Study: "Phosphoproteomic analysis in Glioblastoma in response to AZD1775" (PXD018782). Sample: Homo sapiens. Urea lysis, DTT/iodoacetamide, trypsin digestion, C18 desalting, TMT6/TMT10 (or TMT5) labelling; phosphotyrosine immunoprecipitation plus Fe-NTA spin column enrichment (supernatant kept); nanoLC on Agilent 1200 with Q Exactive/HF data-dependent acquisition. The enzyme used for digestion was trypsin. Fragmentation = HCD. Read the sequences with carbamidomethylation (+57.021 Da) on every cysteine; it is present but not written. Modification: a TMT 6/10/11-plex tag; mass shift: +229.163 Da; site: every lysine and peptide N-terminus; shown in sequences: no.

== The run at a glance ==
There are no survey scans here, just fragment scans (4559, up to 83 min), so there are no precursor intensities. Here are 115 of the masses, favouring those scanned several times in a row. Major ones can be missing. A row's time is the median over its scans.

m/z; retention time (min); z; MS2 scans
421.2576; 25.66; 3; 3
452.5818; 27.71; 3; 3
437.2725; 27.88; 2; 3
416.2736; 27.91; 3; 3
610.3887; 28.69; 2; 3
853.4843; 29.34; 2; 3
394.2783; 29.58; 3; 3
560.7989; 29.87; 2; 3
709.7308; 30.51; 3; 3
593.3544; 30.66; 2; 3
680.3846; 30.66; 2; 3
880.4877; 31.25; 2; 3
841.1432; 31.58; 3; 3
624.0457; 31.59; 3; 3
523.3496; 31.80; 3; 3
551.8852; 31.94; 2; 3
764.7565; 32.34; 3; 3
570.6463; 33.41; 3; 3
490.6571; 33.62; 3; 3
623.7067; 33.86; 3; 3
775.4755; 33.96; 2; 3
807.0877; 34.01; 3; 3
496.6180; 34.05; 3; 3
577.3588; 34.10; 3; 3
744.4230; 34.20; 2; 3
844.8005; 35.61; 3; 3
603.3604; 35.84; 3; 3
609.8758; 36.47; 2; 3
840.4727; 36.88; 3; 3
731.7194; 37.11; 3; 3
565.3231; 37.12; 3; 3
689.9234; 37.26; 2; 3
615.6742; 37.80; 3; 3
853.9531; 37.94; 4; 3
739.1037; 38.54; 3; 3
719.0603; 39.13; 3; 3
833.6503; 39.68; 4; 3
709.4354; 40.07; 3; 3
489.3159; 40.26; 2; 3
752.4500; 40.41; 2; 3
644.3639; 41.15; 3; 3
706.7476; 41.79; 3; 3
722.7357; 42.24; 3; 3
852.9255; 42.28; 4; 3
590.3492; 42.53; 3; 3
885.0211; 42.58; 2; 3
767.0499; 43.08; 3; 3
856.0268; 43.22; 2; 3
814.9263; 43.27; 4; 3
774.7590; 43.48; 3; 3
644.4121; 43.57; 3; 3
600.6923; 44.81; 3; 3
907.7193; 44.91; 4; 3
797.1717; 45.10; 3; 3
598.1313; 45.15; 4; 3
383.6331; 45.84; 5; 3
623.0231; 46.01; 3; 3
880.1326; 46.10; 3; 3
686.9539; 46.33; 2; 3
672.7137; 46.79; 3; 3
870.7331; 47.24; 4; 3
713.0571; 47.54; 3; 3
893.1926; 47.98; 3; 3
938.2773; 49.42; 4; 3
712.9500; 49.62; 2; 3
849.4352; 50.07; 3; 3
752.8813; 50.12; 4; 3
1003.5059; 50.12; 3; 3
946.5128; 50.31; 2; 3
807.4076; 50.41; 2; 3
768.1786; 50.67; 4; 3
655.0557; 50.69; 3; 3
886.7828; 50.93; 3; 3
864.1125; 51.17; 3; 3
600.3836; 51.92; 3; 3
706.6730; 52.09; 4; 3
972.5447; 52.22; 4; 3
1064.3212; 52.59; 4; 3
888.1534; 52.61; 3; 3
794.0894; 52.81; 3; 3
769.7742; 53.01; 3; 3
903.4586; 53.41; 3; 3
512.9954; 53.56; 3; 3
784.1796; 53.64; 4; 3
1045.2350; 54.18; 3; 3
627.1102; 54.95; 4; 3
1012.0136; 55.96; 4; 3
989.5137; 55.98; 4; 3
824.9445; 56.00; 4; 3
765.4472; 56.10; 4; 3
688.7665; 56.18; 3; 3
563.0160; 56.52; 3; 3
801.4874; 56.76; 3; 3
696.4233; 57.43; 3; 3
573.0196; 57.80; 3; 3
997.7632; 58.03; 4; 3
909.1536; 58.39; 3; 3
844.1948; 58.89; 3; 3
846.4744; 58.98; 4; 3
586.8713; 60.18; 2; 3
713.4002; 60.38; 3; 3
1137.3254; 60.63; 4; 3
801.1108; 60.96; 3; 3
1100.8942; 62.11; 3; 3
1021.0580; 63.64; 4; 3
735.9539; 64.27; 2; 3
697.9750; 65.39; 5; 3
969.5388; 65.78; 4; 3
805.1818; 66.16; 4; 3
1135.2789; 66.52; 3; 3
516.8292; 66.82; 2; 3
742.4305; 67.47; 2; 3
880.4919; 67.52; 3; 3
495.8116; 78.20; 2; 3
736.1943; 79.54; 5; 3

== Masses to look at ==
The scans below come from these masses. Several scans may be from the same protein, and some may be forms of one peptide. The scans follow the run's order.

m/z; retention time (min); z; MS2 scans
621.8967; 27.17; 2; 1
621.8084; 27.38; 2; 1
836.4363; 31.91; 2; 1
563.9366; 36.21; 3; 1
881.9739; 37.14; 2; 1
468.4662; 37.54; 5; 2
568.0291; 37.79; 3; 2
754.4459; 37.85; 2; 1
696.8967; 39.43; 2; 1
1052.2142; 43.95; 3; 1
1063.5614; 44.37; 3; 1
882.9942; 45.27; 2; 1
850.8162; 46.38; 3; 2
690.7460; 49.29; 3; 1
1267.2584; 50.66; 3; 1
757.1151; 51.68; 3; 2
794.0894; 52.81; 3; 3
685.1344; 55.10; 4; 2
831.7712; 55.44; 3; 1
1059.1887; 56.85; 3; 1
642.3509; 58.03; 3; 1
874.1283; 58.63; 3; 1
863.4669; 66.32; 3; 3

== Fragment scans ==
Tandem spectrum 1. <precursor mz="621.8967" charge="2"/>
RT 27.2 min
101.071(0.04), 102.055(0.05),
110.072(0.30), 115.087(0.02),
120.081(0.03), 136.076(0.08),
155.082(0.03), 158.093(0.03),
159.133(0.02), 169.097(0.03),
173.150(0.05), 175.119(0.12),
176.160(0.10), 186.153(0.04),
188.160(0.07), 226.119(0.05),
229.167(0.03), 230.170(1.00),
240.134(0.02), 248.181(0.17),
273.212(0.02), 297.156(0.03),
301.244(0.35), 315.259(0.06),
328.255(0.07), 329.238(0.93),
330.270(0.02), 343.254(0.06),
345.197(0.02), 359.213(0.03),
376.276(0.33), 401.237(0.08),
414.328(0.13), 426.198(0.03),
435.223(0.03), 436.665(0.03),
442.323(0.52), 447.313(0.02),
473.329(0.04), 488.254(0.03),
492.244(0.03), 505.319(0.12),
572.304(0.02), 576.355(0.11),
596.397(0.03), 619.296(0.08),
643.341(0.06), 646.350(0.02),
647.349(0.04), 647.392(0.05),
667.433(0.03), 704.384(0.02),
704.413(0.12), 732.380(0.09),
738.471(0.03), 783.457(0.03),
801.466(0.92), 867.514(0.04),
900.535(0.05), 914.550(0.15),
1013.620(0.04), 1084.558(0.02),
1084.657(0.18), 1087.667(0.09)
Rank 1: VIPGAAEK, probability 99%
Ion assignments: 102.055 Imm-E, 155.082 internal PG, 226.119 internal PGA, 230.170 whole tag, 297.156 internal PGAA, 301.244 a1, 329.238 b1, 376.276 y1, 401.237 y6^2, 414.328 a2, 426.198 internal PGAAE, 442.323 b2, 505.319 y2, 576.355 y3, 596.397 b4, 647.392 y4, 667.433 b5, 704.413 y5, 738.471 b6, 783.457 y6-H2O, 801.466 y6, 867.514 b7, 914.550 y7

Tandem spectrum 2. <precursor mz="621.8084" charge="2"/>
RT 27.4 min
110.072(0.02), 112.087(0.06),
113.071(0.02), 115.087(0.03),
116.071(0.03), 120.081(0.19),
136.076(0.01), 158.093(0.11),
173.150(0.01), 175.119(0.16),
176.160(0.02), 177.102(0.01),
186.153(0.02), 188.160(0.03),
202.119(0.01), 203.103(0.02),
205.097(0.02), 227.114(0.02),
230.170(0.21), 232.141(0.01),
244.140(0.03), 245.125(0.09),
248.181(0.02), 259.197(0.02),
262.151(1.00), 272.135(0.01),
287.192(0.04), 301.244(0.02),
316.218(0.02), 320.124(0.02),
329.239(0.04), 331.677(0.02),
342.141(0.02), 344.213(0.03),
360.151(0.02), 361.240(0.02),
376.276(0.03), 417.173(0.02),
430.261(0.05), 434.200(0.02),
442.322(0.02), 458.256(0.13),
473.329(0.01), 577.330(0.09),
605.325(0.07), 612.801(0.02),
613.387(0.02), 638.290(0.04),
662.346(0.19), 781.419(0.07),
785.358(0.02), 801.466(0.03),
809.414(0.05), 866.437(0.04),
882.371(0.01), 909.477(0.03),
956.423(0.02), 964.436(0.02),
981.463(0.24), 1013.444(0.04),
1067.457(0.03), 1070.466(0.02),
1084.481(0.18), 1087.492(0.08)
Rank 1: GGNFGFGDSR, probability 99%
Ion assignments: 112.087 Imm-R-NH3, 120.081 Imm-F, 158.093 y1-NH3, 175.119 y1, 177.102 internal FG-CO, 205.097 internal FG, 230.170 whole tag, 244.140 y2-H2O, 245.125 y2-NH3, 259.197 a1, 262.151 y2, 287.192 b1, 316.218 a2, 320.124 internal FGD, 344.213 b2, 360.151 y3-NH3, 417.173 y4-NH3, 430.261 a3, 434.200 y4, 458.256 b3, 577.330 a4, 605.325 b4, 612.801 prec-H2O^2, 638.290 y6, 662.346 b5, 781.419 a6, 785.358 y7, 809.414 b6, 866.437 b7, 882.371 y8-NH3, 956.423 y9, 964.436 b8-NH3, 981.463 b8

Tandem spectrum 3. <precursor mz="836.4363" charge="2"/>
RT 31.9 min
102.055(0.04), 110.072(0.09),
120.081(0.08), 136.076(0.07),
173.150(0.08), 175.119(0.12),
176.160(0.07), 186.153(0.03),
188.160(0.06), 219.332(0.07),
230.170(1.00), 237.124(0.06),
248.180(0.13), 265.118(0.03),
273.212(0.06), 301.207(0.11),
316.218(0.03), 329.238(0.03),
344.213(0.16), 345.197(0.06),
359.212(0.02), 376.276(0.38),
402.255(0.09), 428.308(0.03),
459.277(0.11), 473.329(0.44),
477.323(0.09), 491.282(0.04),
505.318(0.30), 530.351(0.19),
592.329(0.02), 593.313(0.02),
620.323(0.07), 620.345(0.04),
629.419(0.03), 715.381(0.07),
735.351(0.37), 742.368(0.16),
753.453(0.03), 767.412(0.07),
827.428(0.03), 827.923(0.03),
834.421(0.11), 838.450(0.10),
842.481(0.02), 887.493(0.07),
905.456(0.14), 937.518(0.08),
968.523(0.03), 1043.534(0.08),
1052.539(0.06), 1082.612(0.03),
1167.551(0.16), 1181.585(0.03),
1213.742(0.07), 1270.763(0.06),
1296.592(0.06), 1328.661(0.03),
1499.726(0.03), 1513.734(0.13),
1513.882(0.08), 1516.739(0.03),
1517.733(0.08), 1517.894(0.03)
Rank 1: NFEDVAFDEK, probability 99%
Ion assignments: 102.055 Imm-E, 120.081 Imm-F, 230.170 whole tag, 316.218 a1, 344.213 b1, 376.276 y1, 491.282 b2, 505.318 y2, 592.329 a3, 620.323 b3, 620.345 y3, 735.351 b4, 767.412 y4, 827.428 prec-H2O^2, 827.923 prec-NH3^2, 834.421 b5, 838.450 y5, 905.456 b6, 937.518 y6, 1167.551 b8, 1181.585 y8, 1296.592 b9, 1328.661 y9

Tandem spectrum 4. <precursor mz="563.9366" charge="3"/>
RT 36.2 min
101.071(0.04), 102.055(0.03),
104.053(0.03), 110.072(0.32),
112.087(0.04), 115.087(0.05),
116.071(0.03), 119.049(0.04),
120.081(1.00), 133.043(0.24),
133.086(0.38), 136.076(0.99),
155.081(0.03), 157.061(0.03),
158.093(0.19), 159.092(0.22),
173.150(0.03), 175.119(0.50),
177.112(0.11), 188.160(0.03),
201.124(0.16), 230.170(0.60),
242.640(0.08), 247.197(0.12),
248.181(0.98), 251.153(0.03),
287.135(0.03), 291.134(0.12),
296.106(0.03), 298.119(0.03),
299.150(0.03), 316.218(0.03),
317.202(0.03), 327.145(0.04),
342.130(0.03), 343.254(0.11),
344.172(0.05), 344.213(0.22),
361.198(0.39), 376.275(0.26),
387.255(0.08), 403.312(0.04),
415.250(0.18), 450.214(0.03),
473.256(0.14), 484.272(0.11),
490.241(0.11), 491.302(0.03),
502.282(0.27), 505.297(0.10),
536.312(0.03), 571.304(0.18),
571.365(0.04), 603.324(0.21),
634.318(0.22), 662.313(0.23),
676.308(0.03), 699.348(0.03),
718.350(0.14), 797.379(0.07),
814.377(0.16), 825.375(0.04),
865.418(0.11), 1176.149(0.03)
Rank 1: NASCYFDIEWR, probability 99%
Ion assignments: 102.055 Imm-E, 112.087 Imm-R-NH3, 120.081 Imm-F, 133.043 Imm-C(cam), 136.076 Imm-Y, 158.093 y1-NH3, 159.092 Imm-W, 175.119 y1, 230.170 whole tag, 316.218 a1, 344.172 y2-NH3, 344.213 b1, 361.198 y2, 387.255 a2, 415.250 b2, 484.272 b3-H2O, 490.241 y3, 502.282 b3, 603.324 y4, 634.318 a4, 662.313 b4, 718.350 y5, 797.379 a5, 825.375 b5, 865.418 y6

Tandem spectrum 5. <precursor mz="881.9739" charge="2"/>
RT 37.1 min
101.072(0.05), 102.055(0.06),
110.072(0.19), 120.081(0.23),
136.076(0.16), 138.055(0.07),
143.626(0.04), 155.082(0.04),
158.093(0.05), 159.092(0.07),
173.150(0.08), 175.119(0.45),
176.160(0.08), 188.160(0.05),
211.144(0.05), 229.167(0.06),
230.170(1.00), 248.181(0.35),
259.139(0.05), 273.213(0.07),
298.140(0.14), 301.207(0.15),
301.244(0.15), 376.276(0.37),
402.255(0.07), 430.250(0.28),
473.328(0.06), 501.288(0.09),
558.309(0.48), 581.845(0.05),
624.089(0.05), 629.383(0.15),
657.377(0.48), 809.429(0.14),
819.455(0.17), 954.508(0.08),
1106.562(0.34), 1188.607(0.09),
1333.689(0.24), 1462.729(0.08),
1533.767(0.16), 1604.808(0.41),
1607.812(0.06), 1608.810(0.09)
Rank 1: AEAGVPAEFSIWTR, probability 99%
Ion assignments: 102.055 Imm-E, 120.081 Imm-F, 158.093 y1-NH3, 159.092 Imm-W, 175.119 y1, 230.170 whole tag, 259.139 y2-NH3, 273.213 a1, 298.140 internal PAE, 301.207 b1, 402.255 a2, 430.250 b2, 501.288 b3, 558.309 b4, 629.383 a5, 657.377 b5, 809.429 y6, 954.508 b8, 1106.562 y9, 1188.607 b10, 1333.689 y12, 1462.729 y13

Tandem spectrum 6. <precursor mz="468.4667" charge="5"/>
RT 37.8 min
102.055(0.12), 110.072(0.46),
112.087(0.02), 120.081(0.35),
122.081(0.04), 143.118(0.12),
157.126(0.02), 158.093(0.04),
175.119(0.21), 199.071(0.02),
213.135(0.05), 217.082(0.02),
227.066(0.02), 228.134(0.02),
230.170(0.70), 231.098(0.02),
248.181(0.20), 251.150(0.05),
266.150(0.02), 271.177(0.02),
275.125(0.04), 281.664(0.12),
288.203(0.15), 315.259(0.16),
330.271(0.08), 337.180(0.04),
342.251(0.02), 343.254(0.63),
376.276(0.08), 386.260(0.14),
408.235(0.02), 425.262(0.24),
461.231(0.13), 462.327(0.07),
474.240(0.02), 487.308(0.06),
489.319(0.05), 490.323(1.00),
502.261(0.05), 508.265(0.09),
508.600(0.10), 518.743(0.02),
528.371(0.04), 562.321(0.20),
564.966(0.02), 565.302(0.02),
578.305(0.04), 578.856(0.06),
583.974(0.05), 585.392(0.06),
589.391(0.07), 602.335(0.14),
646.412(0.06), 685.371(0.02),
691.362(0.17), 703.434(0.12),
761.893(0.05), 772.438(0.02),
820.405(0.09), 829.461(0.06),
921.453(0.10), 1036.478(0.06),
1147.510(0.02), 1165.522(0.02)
Rank 1: IFVGGIKEDTEEHHLR, probability 50% or LFVGGIKEDTEEHHLR, probability 50%
Ion assignments (first sequence): 102.055 Imm-E, 110.072 Imm-H, 112.087 Imm-R-NH3, 120.081 Imm-F, 158.093 y1-NH3, 175.119 y1, 199.071 internal DT-H2O, 213.135 y3^2, 217.082 internal DT, 228.134 internal GGI, 230.170 whole tag, 231.098 internal TE, 251.150 internal HL, 271.177 y2-NH3, 275.125 internal HH, 281.664 y4^2, 288.203 y2, 315.259 a1, 337.180 y5-H2O^2, 343.254 b1, 408.235 y3-NH3, 425.262 y3, 461.231 y7^2, 462.327 a2, 487.308 internal KE, 490.323 b2, 508.265 y10^3, 508.600 y10^3 M+1, 518.743 y8^2, 528.371 internal GIK, 562.321 y4, 564.966 y12^3, 565.302 y12^3 M+1, 583.974 y13^3, 585.392 internal GGIK, 589.391 b3, 602.335 internal KED, 646.412 b4, 691.362 y5, 703.434 b5, 761.893 y10^2, 820.405 y6, 921.453 y7, 1036.478 y8, 1147.510 y9-H2O, 1165.522 y9

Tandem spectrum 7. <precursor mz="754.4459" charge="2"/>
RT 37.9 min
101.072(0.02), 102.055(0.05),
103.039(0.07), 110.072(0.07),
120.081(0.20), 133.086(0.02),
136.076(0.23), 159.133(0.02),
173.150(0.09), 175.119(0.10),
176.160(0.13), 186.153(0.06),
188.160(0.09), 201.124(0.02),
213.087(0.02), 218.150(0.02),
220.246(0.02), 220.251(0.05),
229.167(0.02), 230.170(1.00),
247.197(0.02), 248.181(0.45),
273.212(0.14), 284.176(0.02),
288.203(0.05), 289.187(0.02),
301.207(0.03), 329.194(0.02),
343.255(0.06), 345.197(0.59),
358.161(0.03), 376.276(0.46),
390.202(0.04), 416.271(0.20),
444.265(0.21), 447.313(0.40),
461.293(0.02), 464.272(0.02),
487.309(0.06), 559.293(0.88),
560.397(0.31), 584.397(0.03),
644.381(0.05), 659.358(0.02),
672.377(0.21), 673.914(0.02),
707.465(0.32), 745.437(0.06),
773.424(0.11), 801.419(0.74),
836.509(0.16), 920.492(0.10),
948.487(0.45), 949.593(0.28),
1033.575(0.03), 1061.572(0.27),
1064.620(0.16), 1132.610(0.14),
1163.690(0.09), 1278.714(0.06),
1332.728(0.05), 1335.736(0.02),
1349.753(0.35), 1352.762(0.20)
Rank 1: DVDLEFLAK, probability 99%
Ion assignments: 102.055 Imm-E, 120.081 Imm-F, 230.170 whole tag, 345.197 b1, 358.161 internal DLE, 376.276 y1, 390.202 internal LEF, 416.271 a2, 444.265 b2, 447.313 y2, 559.293 b3, 560.397 y3, 644.381 a4, 672.377 b4, 707.465 y4, 745.437 prec-H2O^2, 773.424 a5, 801.419 b5, 836.509 y5, 920.492 a6, 948.487 b6, 949.593 y6, 1033.575 a7, 1061.572 b7, 1064.620 y7, 1132.610 b8, 1163.690 y8

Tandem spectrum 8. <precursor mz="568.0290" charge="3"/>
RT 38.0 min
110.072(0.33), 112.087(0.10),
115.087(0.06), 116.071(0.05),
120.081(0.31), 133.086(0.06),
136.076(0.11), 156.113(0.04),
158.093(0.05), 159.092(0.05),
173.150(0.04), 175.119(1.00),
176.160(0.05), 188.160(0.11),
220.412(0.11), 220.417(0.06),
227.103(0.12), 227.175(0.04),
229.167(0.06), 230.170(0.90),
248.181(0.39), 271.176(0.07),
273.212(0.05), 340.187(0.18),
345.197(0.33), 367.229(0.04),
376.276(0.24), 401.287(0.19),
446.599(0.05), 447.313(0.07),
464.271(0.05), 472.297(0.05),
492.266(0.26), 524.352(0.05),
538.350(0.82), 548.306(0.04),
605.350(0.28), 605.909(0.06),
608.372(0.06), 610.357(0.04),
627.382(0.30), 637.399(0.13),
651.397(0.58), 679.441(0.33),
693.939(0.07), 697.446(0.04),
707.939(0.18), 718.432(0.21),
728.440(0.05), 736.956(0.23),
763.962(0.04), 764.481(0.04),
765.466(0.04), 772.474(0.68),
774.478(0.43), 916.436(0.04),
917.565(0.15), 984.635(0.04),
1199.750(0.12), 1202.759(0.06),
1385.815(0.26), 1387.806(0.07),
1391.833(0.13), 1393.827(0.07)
Rank 1: DFLLKPELLR, probability 99%
Ion assignments: 112.087 Imm-R-NH3, 120.081 Imm-F, 158.093 y1-NH3, 175.119 y1, 227.103 internal PE, 227.175 internal LL, 230.170 whole tag, 271.176 y2-NH3, 340.187 internal PEL, 345.197 b1, 401.287 y3, 464.271 a2, 492.266 b2, 538.350 b5^2, 605.350 b3, 605.909 y8^2, 610.357 y5-NH3, 627.382 y5, 651.397 b7^2, 679.441 y9^2, 697.446 internal LKPE, 707.939 b8^2, 718.432 b4, 764.481 b9^2, 984.635 y6

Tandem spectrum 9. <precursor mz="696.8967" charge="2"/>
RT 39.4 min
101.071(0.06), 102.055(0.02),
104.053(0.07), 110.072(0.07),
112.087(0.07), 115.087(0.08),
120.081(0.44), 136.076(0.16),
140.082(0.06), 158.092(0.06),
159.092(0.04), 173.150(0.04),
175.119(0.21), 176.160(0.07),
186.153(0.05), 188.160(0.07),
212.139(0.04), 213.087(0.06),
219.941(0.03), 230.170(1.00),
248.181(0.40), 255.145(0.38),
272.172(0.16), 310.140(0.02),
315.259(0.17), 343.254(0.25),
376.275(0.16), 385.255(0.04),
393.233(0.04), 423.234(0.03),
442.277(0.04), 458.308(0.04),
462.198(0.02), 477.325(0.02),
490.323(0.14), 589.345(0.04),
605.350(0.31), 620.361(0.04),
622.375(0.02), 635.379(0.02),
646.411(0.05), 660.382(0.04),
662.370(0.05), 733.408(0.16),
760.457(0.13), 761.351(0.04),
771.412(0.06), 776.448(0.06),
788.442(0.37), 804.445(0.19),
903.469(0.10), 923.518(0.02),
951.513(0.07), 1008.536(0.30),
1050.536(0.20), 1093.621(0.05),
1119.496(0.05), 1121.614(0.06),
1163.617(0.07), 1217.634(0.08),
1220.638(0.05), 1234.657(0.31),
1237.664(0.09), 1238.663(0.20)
Rank 1: LFDQAFGLPR, probability 99%
Ion assignments: 101.071 Imm-Q, 112.087 Imm-R-NH3, 120.081 Imm-F, 158.092 y1-NH3, 175.119 y1, 230.170 whole tag, 255.145 y2-NH3, 272.172 y2, 315.259 a1, 343.254 b1, 385.255 y3, 442.277 y4, 462.198 internal FDQA, 490.323 b2, 589.345 y5, 605.350 b3, 660.382 y6, 733.408 b4, 771.412 y7-NH3, 776.448 a5, 788.442 y7, 804.445 b5, 903.469 y8, 923.518 a6, 951.513 b6, 1008.536 b7, 1050.536 y9, 1093.621 a8, 1121.614 b8

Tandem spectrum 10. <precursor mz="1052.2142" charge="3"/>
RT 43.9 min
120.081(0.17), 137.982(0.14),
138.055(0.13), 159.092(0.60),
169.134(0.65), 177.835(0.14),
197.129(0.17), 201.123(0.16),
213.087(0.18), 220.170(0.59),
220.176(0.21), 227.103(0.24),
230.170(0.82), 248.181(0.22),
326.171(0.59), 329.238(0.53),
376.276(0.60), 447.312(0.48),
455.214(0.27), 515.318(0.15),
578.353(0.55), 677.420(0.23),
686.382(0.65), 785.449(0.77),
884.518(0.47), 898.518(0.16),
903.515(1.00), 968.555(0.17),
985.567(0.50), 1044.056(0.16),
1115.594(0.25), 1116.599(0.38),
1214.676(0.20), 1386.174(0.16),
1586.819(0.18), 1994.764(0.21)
Rank 1: VWGNVVTVEWADPVEEPDPEVMAK, probability 99%
Ion assignments: 159.092 Imm-W, 169.134 internal PV-CO, 197.129 internal PV, 201.123 internal VT, 213.087 internal DP, 227.103 internal EP, 230.170 whole tag, 326.171 internal PVE, 329.238 b1, 376.276 y1, 447.312 y2, 455.214 internal PVEE, 515.318 b2, 578.353 y3, 677.420 y4, 686.382 b4, 785.449 b5, 884.518 b6, 903.515 y6, 985.567 b7, 1115.594 y8

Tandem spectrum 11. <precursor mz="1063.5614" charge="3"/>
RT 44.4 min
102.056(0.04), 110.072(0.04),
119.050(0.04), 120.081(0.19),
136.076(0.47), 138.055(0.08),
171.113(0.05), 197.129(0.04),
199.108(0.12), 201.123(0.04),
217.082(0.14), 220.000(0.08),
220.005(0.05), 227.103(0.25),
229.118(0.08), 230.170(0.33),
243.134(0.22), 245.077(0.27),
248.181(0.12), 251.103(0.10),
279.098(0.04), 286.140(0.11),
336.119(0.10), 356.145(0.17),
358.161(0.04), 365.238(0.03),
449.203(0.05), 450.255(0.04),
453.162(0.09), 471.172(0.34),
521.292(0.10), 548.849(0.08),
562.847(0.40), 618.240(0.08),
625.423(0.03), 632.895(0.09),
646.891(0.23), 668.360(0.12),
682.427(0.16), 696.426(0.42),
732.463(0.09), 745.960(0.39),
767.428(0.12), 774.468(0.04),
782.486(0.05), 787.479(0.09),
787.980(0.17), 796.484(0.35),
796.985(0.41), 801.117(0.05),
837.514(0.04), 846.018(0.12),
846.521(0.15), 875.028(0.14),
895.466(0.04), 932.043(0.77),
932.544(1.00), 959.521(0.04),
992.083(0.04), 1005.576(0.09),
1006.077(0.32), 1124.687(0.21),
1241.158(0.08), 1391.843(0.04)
Rank 1: YGAFVKPAVVTVGDFPEEDYGLDEI, probability 99%
Ion assignments: 102.056 Imm-E, 120.081 Imm-F, 136.076 Imm-Y, 171.113 internal AV, 199.108 internal PE-CO, 201.123 internal VT, 217.082 internal ED-CO, 227.103 internal PE, 229.118 internal LD, 230.170 whole tag, 243.134 y2-H2O, 245.077 internal ED, 251.103 internal DY-CO, 279.098 internal DY, 286.140 internal GLD, 336.119 internal DYG, 356.145 internal PEE, 358.161 y3-H2O, 365.238 a1, 449.203 internal DYGL, 450.255 b2, 471.172 internal PEED, 521.292 b3, 562.847 b6^2, 625.423 internal VKPA, 646.891 b8^2, 668.360 b4, 696.426 b9^2, 745.960 b10^2, 767.428 b5, 787.479 b11-H2O^2, 787.980 b11-H2O^2 M+1, 796.484 b11^2, 796.985 b11^2 M+1, 846.018 b12^2, 846.521 b12^2 M+1, 932.043 b14^2, 932.544 b14^2 M+1, 1005.576 b15^2, 1124.687 b6, 1391.843 b9

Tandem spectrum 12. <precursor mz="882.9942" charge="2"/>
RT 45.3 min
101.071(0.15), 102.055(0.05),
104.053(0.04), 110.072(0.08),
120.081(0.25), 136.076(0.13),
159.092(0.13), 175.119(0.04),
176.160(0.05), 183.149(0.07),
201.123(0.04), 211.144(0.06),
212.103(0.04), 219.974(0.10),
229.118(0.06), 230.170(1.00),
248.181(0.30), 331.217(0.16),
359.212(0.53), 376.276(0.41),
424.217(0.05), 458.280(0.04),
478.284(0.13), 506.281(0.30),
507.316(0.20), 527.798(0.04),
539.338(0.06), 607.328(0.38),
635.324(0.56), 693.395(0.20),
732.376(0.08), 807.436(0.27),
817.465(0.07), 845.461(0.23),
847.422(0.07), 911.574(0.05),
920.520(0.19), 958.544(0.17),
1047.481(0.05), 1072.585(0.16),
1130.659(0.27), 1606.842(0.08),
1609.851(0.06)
Rank 1: EFEPLLNWMK, probability 99%
Ion assignments: 102.055 Imm-E, 104.053 Imm-M, 120.081 Imm-F, 159.092 Imm-W, 183.149 internal PL-CO, 211.144 internal PL, 230.170 whole tag, 331.217 a1, 359.212 b1, 376.276 y1, 478.284 a2, 506.281 b2, 507.316 y2, 607.328 a3, 635.324 b3, 693.395 y3, 732.376 b4, 807.436 y4, 817.465 a5, 845.461 b5, 920.520 y5, 958.544 b6, 1072.585 b7, 1130.659 y7

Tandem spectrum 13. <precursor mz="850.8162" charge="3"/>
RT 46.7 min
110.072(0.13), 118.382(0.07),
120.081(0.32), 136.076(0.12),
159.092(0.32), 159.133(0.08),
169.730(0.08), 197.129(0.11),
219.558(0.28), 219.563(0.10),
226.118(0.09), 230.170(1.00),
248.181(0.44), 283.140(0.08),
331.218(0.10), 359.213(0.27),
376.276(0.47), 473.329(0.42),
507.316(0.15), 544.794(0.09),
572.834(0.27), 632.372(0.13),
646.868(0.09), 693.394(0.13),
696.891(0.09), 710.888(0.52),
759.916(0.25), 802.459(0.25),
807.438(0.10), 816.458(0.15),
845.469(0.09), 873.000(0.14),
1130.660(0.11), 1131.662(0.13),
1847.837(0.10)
Against scan 12, this peptide measures about 785.45 Da heavier. Recurring here: scan 12's b1, y1, y2, y3, y4 and y7.
Rank 1: EAVEKEFEPLLNWMK, probability 99%
Ion assignments: 120.081 Imm-F, 159.092 Imm-W, 230.170 whole tag, 331.218 a1, 359.213 b1, 376.276 y1, 507.316 y2, 572.834 b6^2, 693.394 y3, 710.888 b8^2, 807.438 y4, 1130.660 y7, 1131.662 y7 M+1

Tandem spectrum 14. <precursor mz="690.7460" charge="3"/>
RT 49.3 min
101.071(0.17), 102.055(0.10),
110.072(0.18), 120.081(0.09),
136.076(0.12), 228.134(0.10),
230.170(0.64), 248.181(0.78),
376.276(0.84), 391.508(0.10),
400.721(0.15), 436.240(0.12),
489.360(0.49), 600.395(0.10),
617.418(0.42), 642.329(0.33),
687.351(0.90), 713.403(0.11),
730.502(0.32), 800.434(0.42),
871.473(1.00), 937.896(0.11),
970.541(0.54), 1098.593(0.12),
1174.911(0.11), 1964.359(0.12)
Rank 1: DQVDIAVQELLQLK, probability 99%
Ion assignments: 101.071 Imm-Q, 102.055 Imm-E, 228.134 internal QV, 230.170 whole tag, 376.276 y1, 489.360 y2, 600.395 y3-NH3, 617.418 y3, 687.351 b4, 730.502 y4, 800.434 b5, 871.473 b6, 970.541 b7, 1098.593 b8

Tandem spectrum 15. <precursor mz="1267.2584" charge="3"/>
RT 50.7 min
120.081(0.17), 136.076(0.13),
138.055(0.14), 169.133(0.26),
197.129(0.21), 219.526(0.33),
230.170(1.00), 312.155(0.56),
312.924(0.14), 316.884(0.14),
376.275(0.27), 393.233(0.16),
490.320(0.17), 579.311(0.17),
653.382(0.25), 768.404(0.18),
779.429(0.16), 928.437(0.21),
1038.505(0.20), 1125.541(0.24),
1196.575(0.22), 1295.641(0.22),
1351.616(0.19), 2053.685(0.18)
Rank 1: YWTVGSDSAVTSSGDTPVDFFFEFCDYNK, probability 90%
Ion assignments: 120.081 Imm-F, 136.076 Imm-Y, 169.133 internal PV-CO, 197.129 internal PV, 230.170 whole tag, 312.155 internal PVD, 376.275 y1, 393.233 b1, 490.320 y2, 579.311 b2, 653.382 y3, 768.404 y4, 779.429 b4, 928.437 y5, 1038.505 b7, 1125.541 b8, 1196.575 b9, 1295.641 b10, 1351.616 y8

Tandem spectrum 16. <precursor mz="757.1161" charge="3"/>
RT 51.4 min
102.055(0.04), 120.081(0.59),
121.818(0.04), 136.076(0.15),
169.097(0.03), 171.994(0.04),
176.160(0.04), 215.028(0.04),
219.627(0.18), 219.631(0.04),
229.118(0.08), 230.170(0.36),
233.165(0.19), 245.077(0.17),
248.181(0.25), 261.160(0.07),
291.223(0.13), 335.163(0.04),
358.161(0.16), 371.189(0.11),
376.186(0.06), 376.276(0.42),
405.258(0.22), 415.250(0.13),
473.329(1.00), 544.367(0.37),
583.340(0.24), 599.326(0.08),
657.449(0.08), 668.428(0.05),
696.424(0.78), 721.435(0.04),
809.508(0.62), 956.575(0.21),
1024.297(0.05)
Rank 1: NAPAIIFIDELDAIAPK, probability 99%
Ion assignments: 102.055 Imm-E, 120.081 Imm-F, 169.097 internal AP, 229.118 internal ID, 230.170 whole tag, 233.165 internal IF-CO, 245.077 internal DE, 261.160 internal IF, 358.161 internal IDE, 371.189 internal DAIA, 376.186 internal FID, 376.276 y1, 415.250 b2, 473.329 y2, 544.367 y3, 583.340 b4, 657.449 y4, 668.428 a5, 696.424 b5, 809.508 b6, 956.575 b7

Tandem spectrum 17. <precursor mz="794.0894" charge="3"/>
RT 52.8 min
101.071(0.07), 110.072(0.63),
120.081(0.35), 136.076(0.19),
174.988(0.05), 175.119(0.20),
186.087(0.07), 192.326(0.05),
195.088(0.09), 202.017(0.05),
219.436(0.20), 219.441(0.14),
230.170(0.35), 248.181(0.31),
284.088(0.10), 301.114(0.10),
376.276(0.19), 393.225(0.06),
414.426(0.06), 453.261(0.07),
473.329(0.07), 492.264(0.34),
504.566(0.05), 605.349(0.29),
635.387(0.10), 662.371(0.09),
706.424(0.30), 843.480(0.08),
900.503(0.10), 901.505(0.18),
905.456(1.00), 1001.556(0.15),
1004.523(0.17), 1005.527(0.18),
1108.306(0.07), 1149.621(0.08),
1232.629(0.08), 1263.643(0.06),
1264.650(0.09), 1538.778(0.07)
Rank 1: FDLGQDVIDFTGHALALYR, probability 99%
Ion assignments: 101.071 Imm-Q, 110.072 Imm-H, 120.081 Imm-F, 136.076 Imm-Y, 175.119 y1, 186.087 internal GQ, 195.088 internal GH, 230.170 whole tag, 301.114 internal GQD, 393.225 internal HALA, 492.264 b2, 605.349 b3, 635.387 y5, 662.371 b4, 706.424 y6, 843.480 y7, 900.503 y8, 905.456 b6, 1001.556 y9, 1004.523 b7, 1005.527 b7 M+1, 1232.629 b9, 1263.643 y11, 1264.650 y11 M+1

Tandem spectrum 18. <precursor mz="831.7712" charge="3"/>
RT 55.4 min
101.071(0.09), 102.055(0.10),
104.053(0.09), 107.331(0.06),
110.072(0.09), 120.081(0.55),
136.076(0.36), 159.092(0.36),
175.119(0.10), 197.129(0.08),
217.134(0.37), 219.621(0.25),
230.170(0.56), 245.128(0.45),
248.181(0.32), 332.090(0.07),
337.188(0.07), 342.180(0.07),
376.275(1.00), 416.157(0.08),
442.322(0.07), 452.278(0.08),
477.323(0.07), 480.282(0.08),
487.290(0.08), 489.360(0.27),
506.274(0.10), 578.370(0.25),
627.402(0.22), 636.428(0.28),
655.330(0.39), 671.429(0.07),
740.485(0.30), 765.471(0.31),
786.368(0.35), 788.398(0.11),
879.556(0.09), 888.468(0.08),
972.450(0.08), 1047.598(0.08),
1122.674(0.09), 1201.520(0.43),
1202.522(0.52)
Rank 1: YFDMWGGDVAPFIEFLK, probability 99%
Ion assignments: 102.055 Imm-E, 104.053 Imm-M, 120.081 Imm-F, 136.076 Imm-Y, 159.092 Imm-W, 217.134 internal PF-CO, 230.170 whole tag, 245.128 internal PF, 376.275 y1, 416.157 internal WGGD, 489.360 y2, 636.428 y3, 655.330 b3, 765.471 y4, 786.368 b4, 972.450 b5, 1122.674 y7, 1201.520 b8, 1202.522 b8 M+1
Further peaks fit a co-eluting peptide: VIQGLYSGVTTVELDTLAAETAATLTTK [z=4] - 442.322 b2, 477.323 y2, 578.370 y3, 627.402 b4, 740.485 b5, 1047.598 b8

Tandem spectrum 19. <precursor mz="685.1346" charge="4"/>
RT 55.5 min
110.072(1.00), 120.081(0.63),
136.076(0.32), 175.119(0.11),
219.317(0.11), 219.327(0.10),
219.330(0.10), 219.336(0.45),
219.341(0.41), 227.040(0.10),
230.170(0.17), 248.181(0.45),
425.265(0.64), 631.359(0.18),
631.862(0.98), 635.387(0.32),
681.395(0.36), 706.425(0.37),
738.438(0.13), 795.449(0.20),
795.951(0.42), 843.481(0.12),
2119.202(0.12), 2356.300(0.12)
Relative to scan 17, this peptide measures about 357.26 Da heavier. Recurring here: scan 17's y1, y5, y6 and y7.
Rank 1: KFDLGQDVIDFTGHALALYR, probability 90%
Ion assignments: 110.072 Imm-H, 120.081 Imm-F, 136.076 Imm-Y, 175.119 y1, 230.170 whole tag, 425.265 b3^2, 631.862 b7^2, 635.387 y5, 681.395 b8^2, 706.425 y6, 795.449 b10^2, 843.481 y7

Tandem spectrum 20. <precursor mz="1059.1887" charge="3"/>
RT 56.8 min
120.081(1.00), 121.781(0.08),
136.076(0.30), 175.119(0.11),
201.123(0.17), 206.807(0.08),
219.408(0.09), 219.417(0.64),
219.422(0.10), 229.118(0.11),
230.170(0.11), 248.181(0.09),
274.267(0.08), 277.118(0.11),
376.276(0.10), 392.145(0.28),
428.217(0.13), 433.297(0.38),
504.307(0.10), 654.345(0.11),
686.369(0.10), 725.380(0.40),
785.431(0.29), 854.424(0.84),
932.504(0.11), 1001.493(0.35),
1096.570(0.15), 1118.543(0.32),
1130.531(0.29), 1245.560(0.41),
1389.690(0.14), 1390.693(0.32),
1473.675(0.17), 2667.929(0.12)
Rank 1: GFGYAEFEDLDSLLSALSLNEESLGNR, probability 90%
Ion assignments: 120.081 Imm-F, 136.076 Imm-Y, 175.119 y1, 201.123 internal SL, 229.118 internal DL, 230.170 whole tag, 277.118 internal EF, 392.145 internal FED, 654.345 b4, 725.380 b5, 854.424 b6, 1001.493 b7, 1118.543 y10, 1130.531 b8, 1245.560 b9, 1389.690 y13, 1473.675 b11

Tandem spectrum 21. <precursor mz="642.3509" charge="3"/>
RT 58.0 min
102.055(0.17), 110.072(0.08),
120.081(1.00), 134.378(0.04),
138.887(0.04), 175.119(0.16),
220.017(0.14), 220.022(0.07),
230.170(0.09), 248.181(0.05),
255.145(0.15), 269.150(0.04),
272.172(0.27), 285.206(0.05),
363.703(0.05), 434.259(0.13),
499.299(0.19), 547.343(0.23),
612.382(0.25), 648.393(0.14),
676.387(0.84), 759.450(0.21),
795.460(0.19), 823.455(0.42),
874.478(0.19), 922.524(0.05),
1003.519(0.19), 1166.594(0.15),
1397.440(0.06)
Rank 1: GFLEFVEDFIQVPR, probability 99%
Ion assignments: 102.055 Imm-E, 120.081 Imm-F, 175.119 y1, 230.170 whole tag, 255.145 y2-NH3, 272.172 y2, 434.259 b2, 499.299 y4, 547.343 b3, 612.382 y5, 648.393 a4, 676.387 b4, 759.450 y6, 795.460 a5, 823.455 b5, 874.478 y7, 922.524 b6, 1003.519 y8, 1166.594 b8

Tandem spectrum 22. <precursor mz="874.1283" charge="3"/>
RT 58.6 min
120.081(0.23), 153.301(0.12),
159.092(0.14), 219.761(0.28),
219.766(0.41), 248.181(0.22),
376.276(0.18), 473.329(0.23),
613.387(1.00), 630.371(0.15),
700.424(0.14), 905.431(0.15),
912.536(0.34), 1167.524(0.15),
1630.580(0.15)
Rank 1: AQALLADVDTLLFDCDGVLWR, probability 90%
Ion assignments: 120.081 Imm-F, 159.092 Imm-W, 613.387 b4, 630.371 y5, 905.431 y7, 912.536 b7, 1167.524 y9

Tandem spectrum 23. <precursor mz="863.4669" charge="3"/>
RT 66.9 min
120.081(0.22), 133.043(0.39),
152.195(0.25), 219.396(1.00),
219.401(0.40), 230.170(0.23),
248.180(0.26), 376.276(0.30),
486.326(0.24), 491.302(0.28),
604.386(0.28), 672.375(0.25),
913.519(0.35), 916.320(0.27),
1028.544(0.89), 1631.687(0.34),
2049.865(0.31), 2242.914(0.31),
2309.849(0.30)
Rank 1: IEAELQDICNDVLELLDK, probability 90%
Ion assignments: 133.043 Imm-C(cam), 230.170 whole tag, 376.276 y1, 491.302 y2, 604.386 y3, 672.375 b4, 913.519 b6, 1028.544 b7

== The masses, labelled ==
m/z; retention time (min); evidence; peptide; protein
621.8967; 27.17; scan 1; VIPGAAEK; SEPTIN2
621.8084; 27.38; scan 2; GGNFGFGDSR; HNRNPA2B1
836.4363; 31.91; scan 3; NFEDVAFDEK; P4HB
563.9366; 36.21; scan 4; NASCYFDIEWR; FSCN1
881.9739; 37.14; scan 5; AEAGVPAEFSIWTR; FLNA
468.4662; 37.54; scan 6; IFVGGIKEDTEEHHLR (I or L uncertain); HNRNPA2B1 (or a close relative)
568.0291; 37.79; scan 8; DFLLKPELLR; DDX39A (or a close relative)
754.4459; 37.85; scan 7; DVDLEFLAK; VCP
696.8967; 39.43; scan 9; LFDQAFGLPR; HSPB1
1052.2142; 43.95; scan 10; VWGNVVTVEWADPVEEPDPEVMAK; HNRNPR
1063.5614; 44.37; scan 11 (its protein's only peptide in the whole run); YGAFVKPAVVTVGDFPEEDYGLDEI; TBCB (rests on one peptide)
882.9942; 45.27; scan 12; EFEPLLNWMK; HSP90B1
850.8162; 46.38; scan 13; EAVEKEFEPLLNWMK; HSP90B1
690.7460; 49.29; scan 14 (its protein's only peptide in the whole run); DQVDIAVQELLQLK; EPRS1 (rests on one peptide)
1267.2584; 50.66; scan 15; YWTVGSDSAVTSSGDTPVDFFFEFCDYNK; FSCN1
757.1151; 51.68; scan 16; NAPAIIFIDELDAIAPK; VCP
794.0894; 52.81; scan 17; FDLGQDVIDFTGHALALYR; GDI2 (or a close relative)
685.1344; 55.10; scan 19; KFDLGQDVIDFTGHALALYR; GDI2 (or a close relative)
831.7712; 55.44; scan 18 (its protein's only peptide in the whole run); YFDMWGGDVAPFIEFLK; FAM3C (rests on one peptide)
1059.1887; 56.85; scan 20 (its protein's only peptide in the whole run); GFGYAEFEDLDSLLSALSLNEESLGNR; EIF4B (rests on one peptide)
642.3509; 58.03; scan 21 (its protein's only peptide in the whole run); GFLEFVEDFIQVPR; FXR1 (rests on one peptide)
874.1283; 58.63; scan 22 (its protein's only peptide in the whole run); AQALLADVDTLLFDCDGVLWR; PGP (rests on one peptide)
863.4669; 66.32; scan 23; IEAELQDICNDVLELLDK; YWHAB

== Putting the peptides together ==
- Scans 2 and 6: 2 peptides of Heterogeneous nuclear ribonucleoproteins A2/B1 (HNRNPA2B1, P22626). These scans cover residues 114-129 and 204-213 of its 353 residues. 1 of the peptides could also come from a close relative.
- Scans 4 and 15: 2 peptides of Fascin (FSCN1, Q16658). These scans cover residues 331-341 and 432-460 of its 493 residues.
- Scans 7 and 16: 2 peptides of Transitional endoplasmic reticulum ATPase (VCP, P55072). These scans cover residues 296-312 and 669-677 of its 806 residues.
- Scans 12 and 13: 2 peptides of Endoplasmin (HSP90B1, P14625). These scans cover residues 609-623 of its 803 residues.
- Scans 17 and 19: 2 peptides of Rab GDP dissociation inhibitor beta (GDI2, P50395). These scans cover residues 174-193 of its 445 residues. Each could also come from a close relative.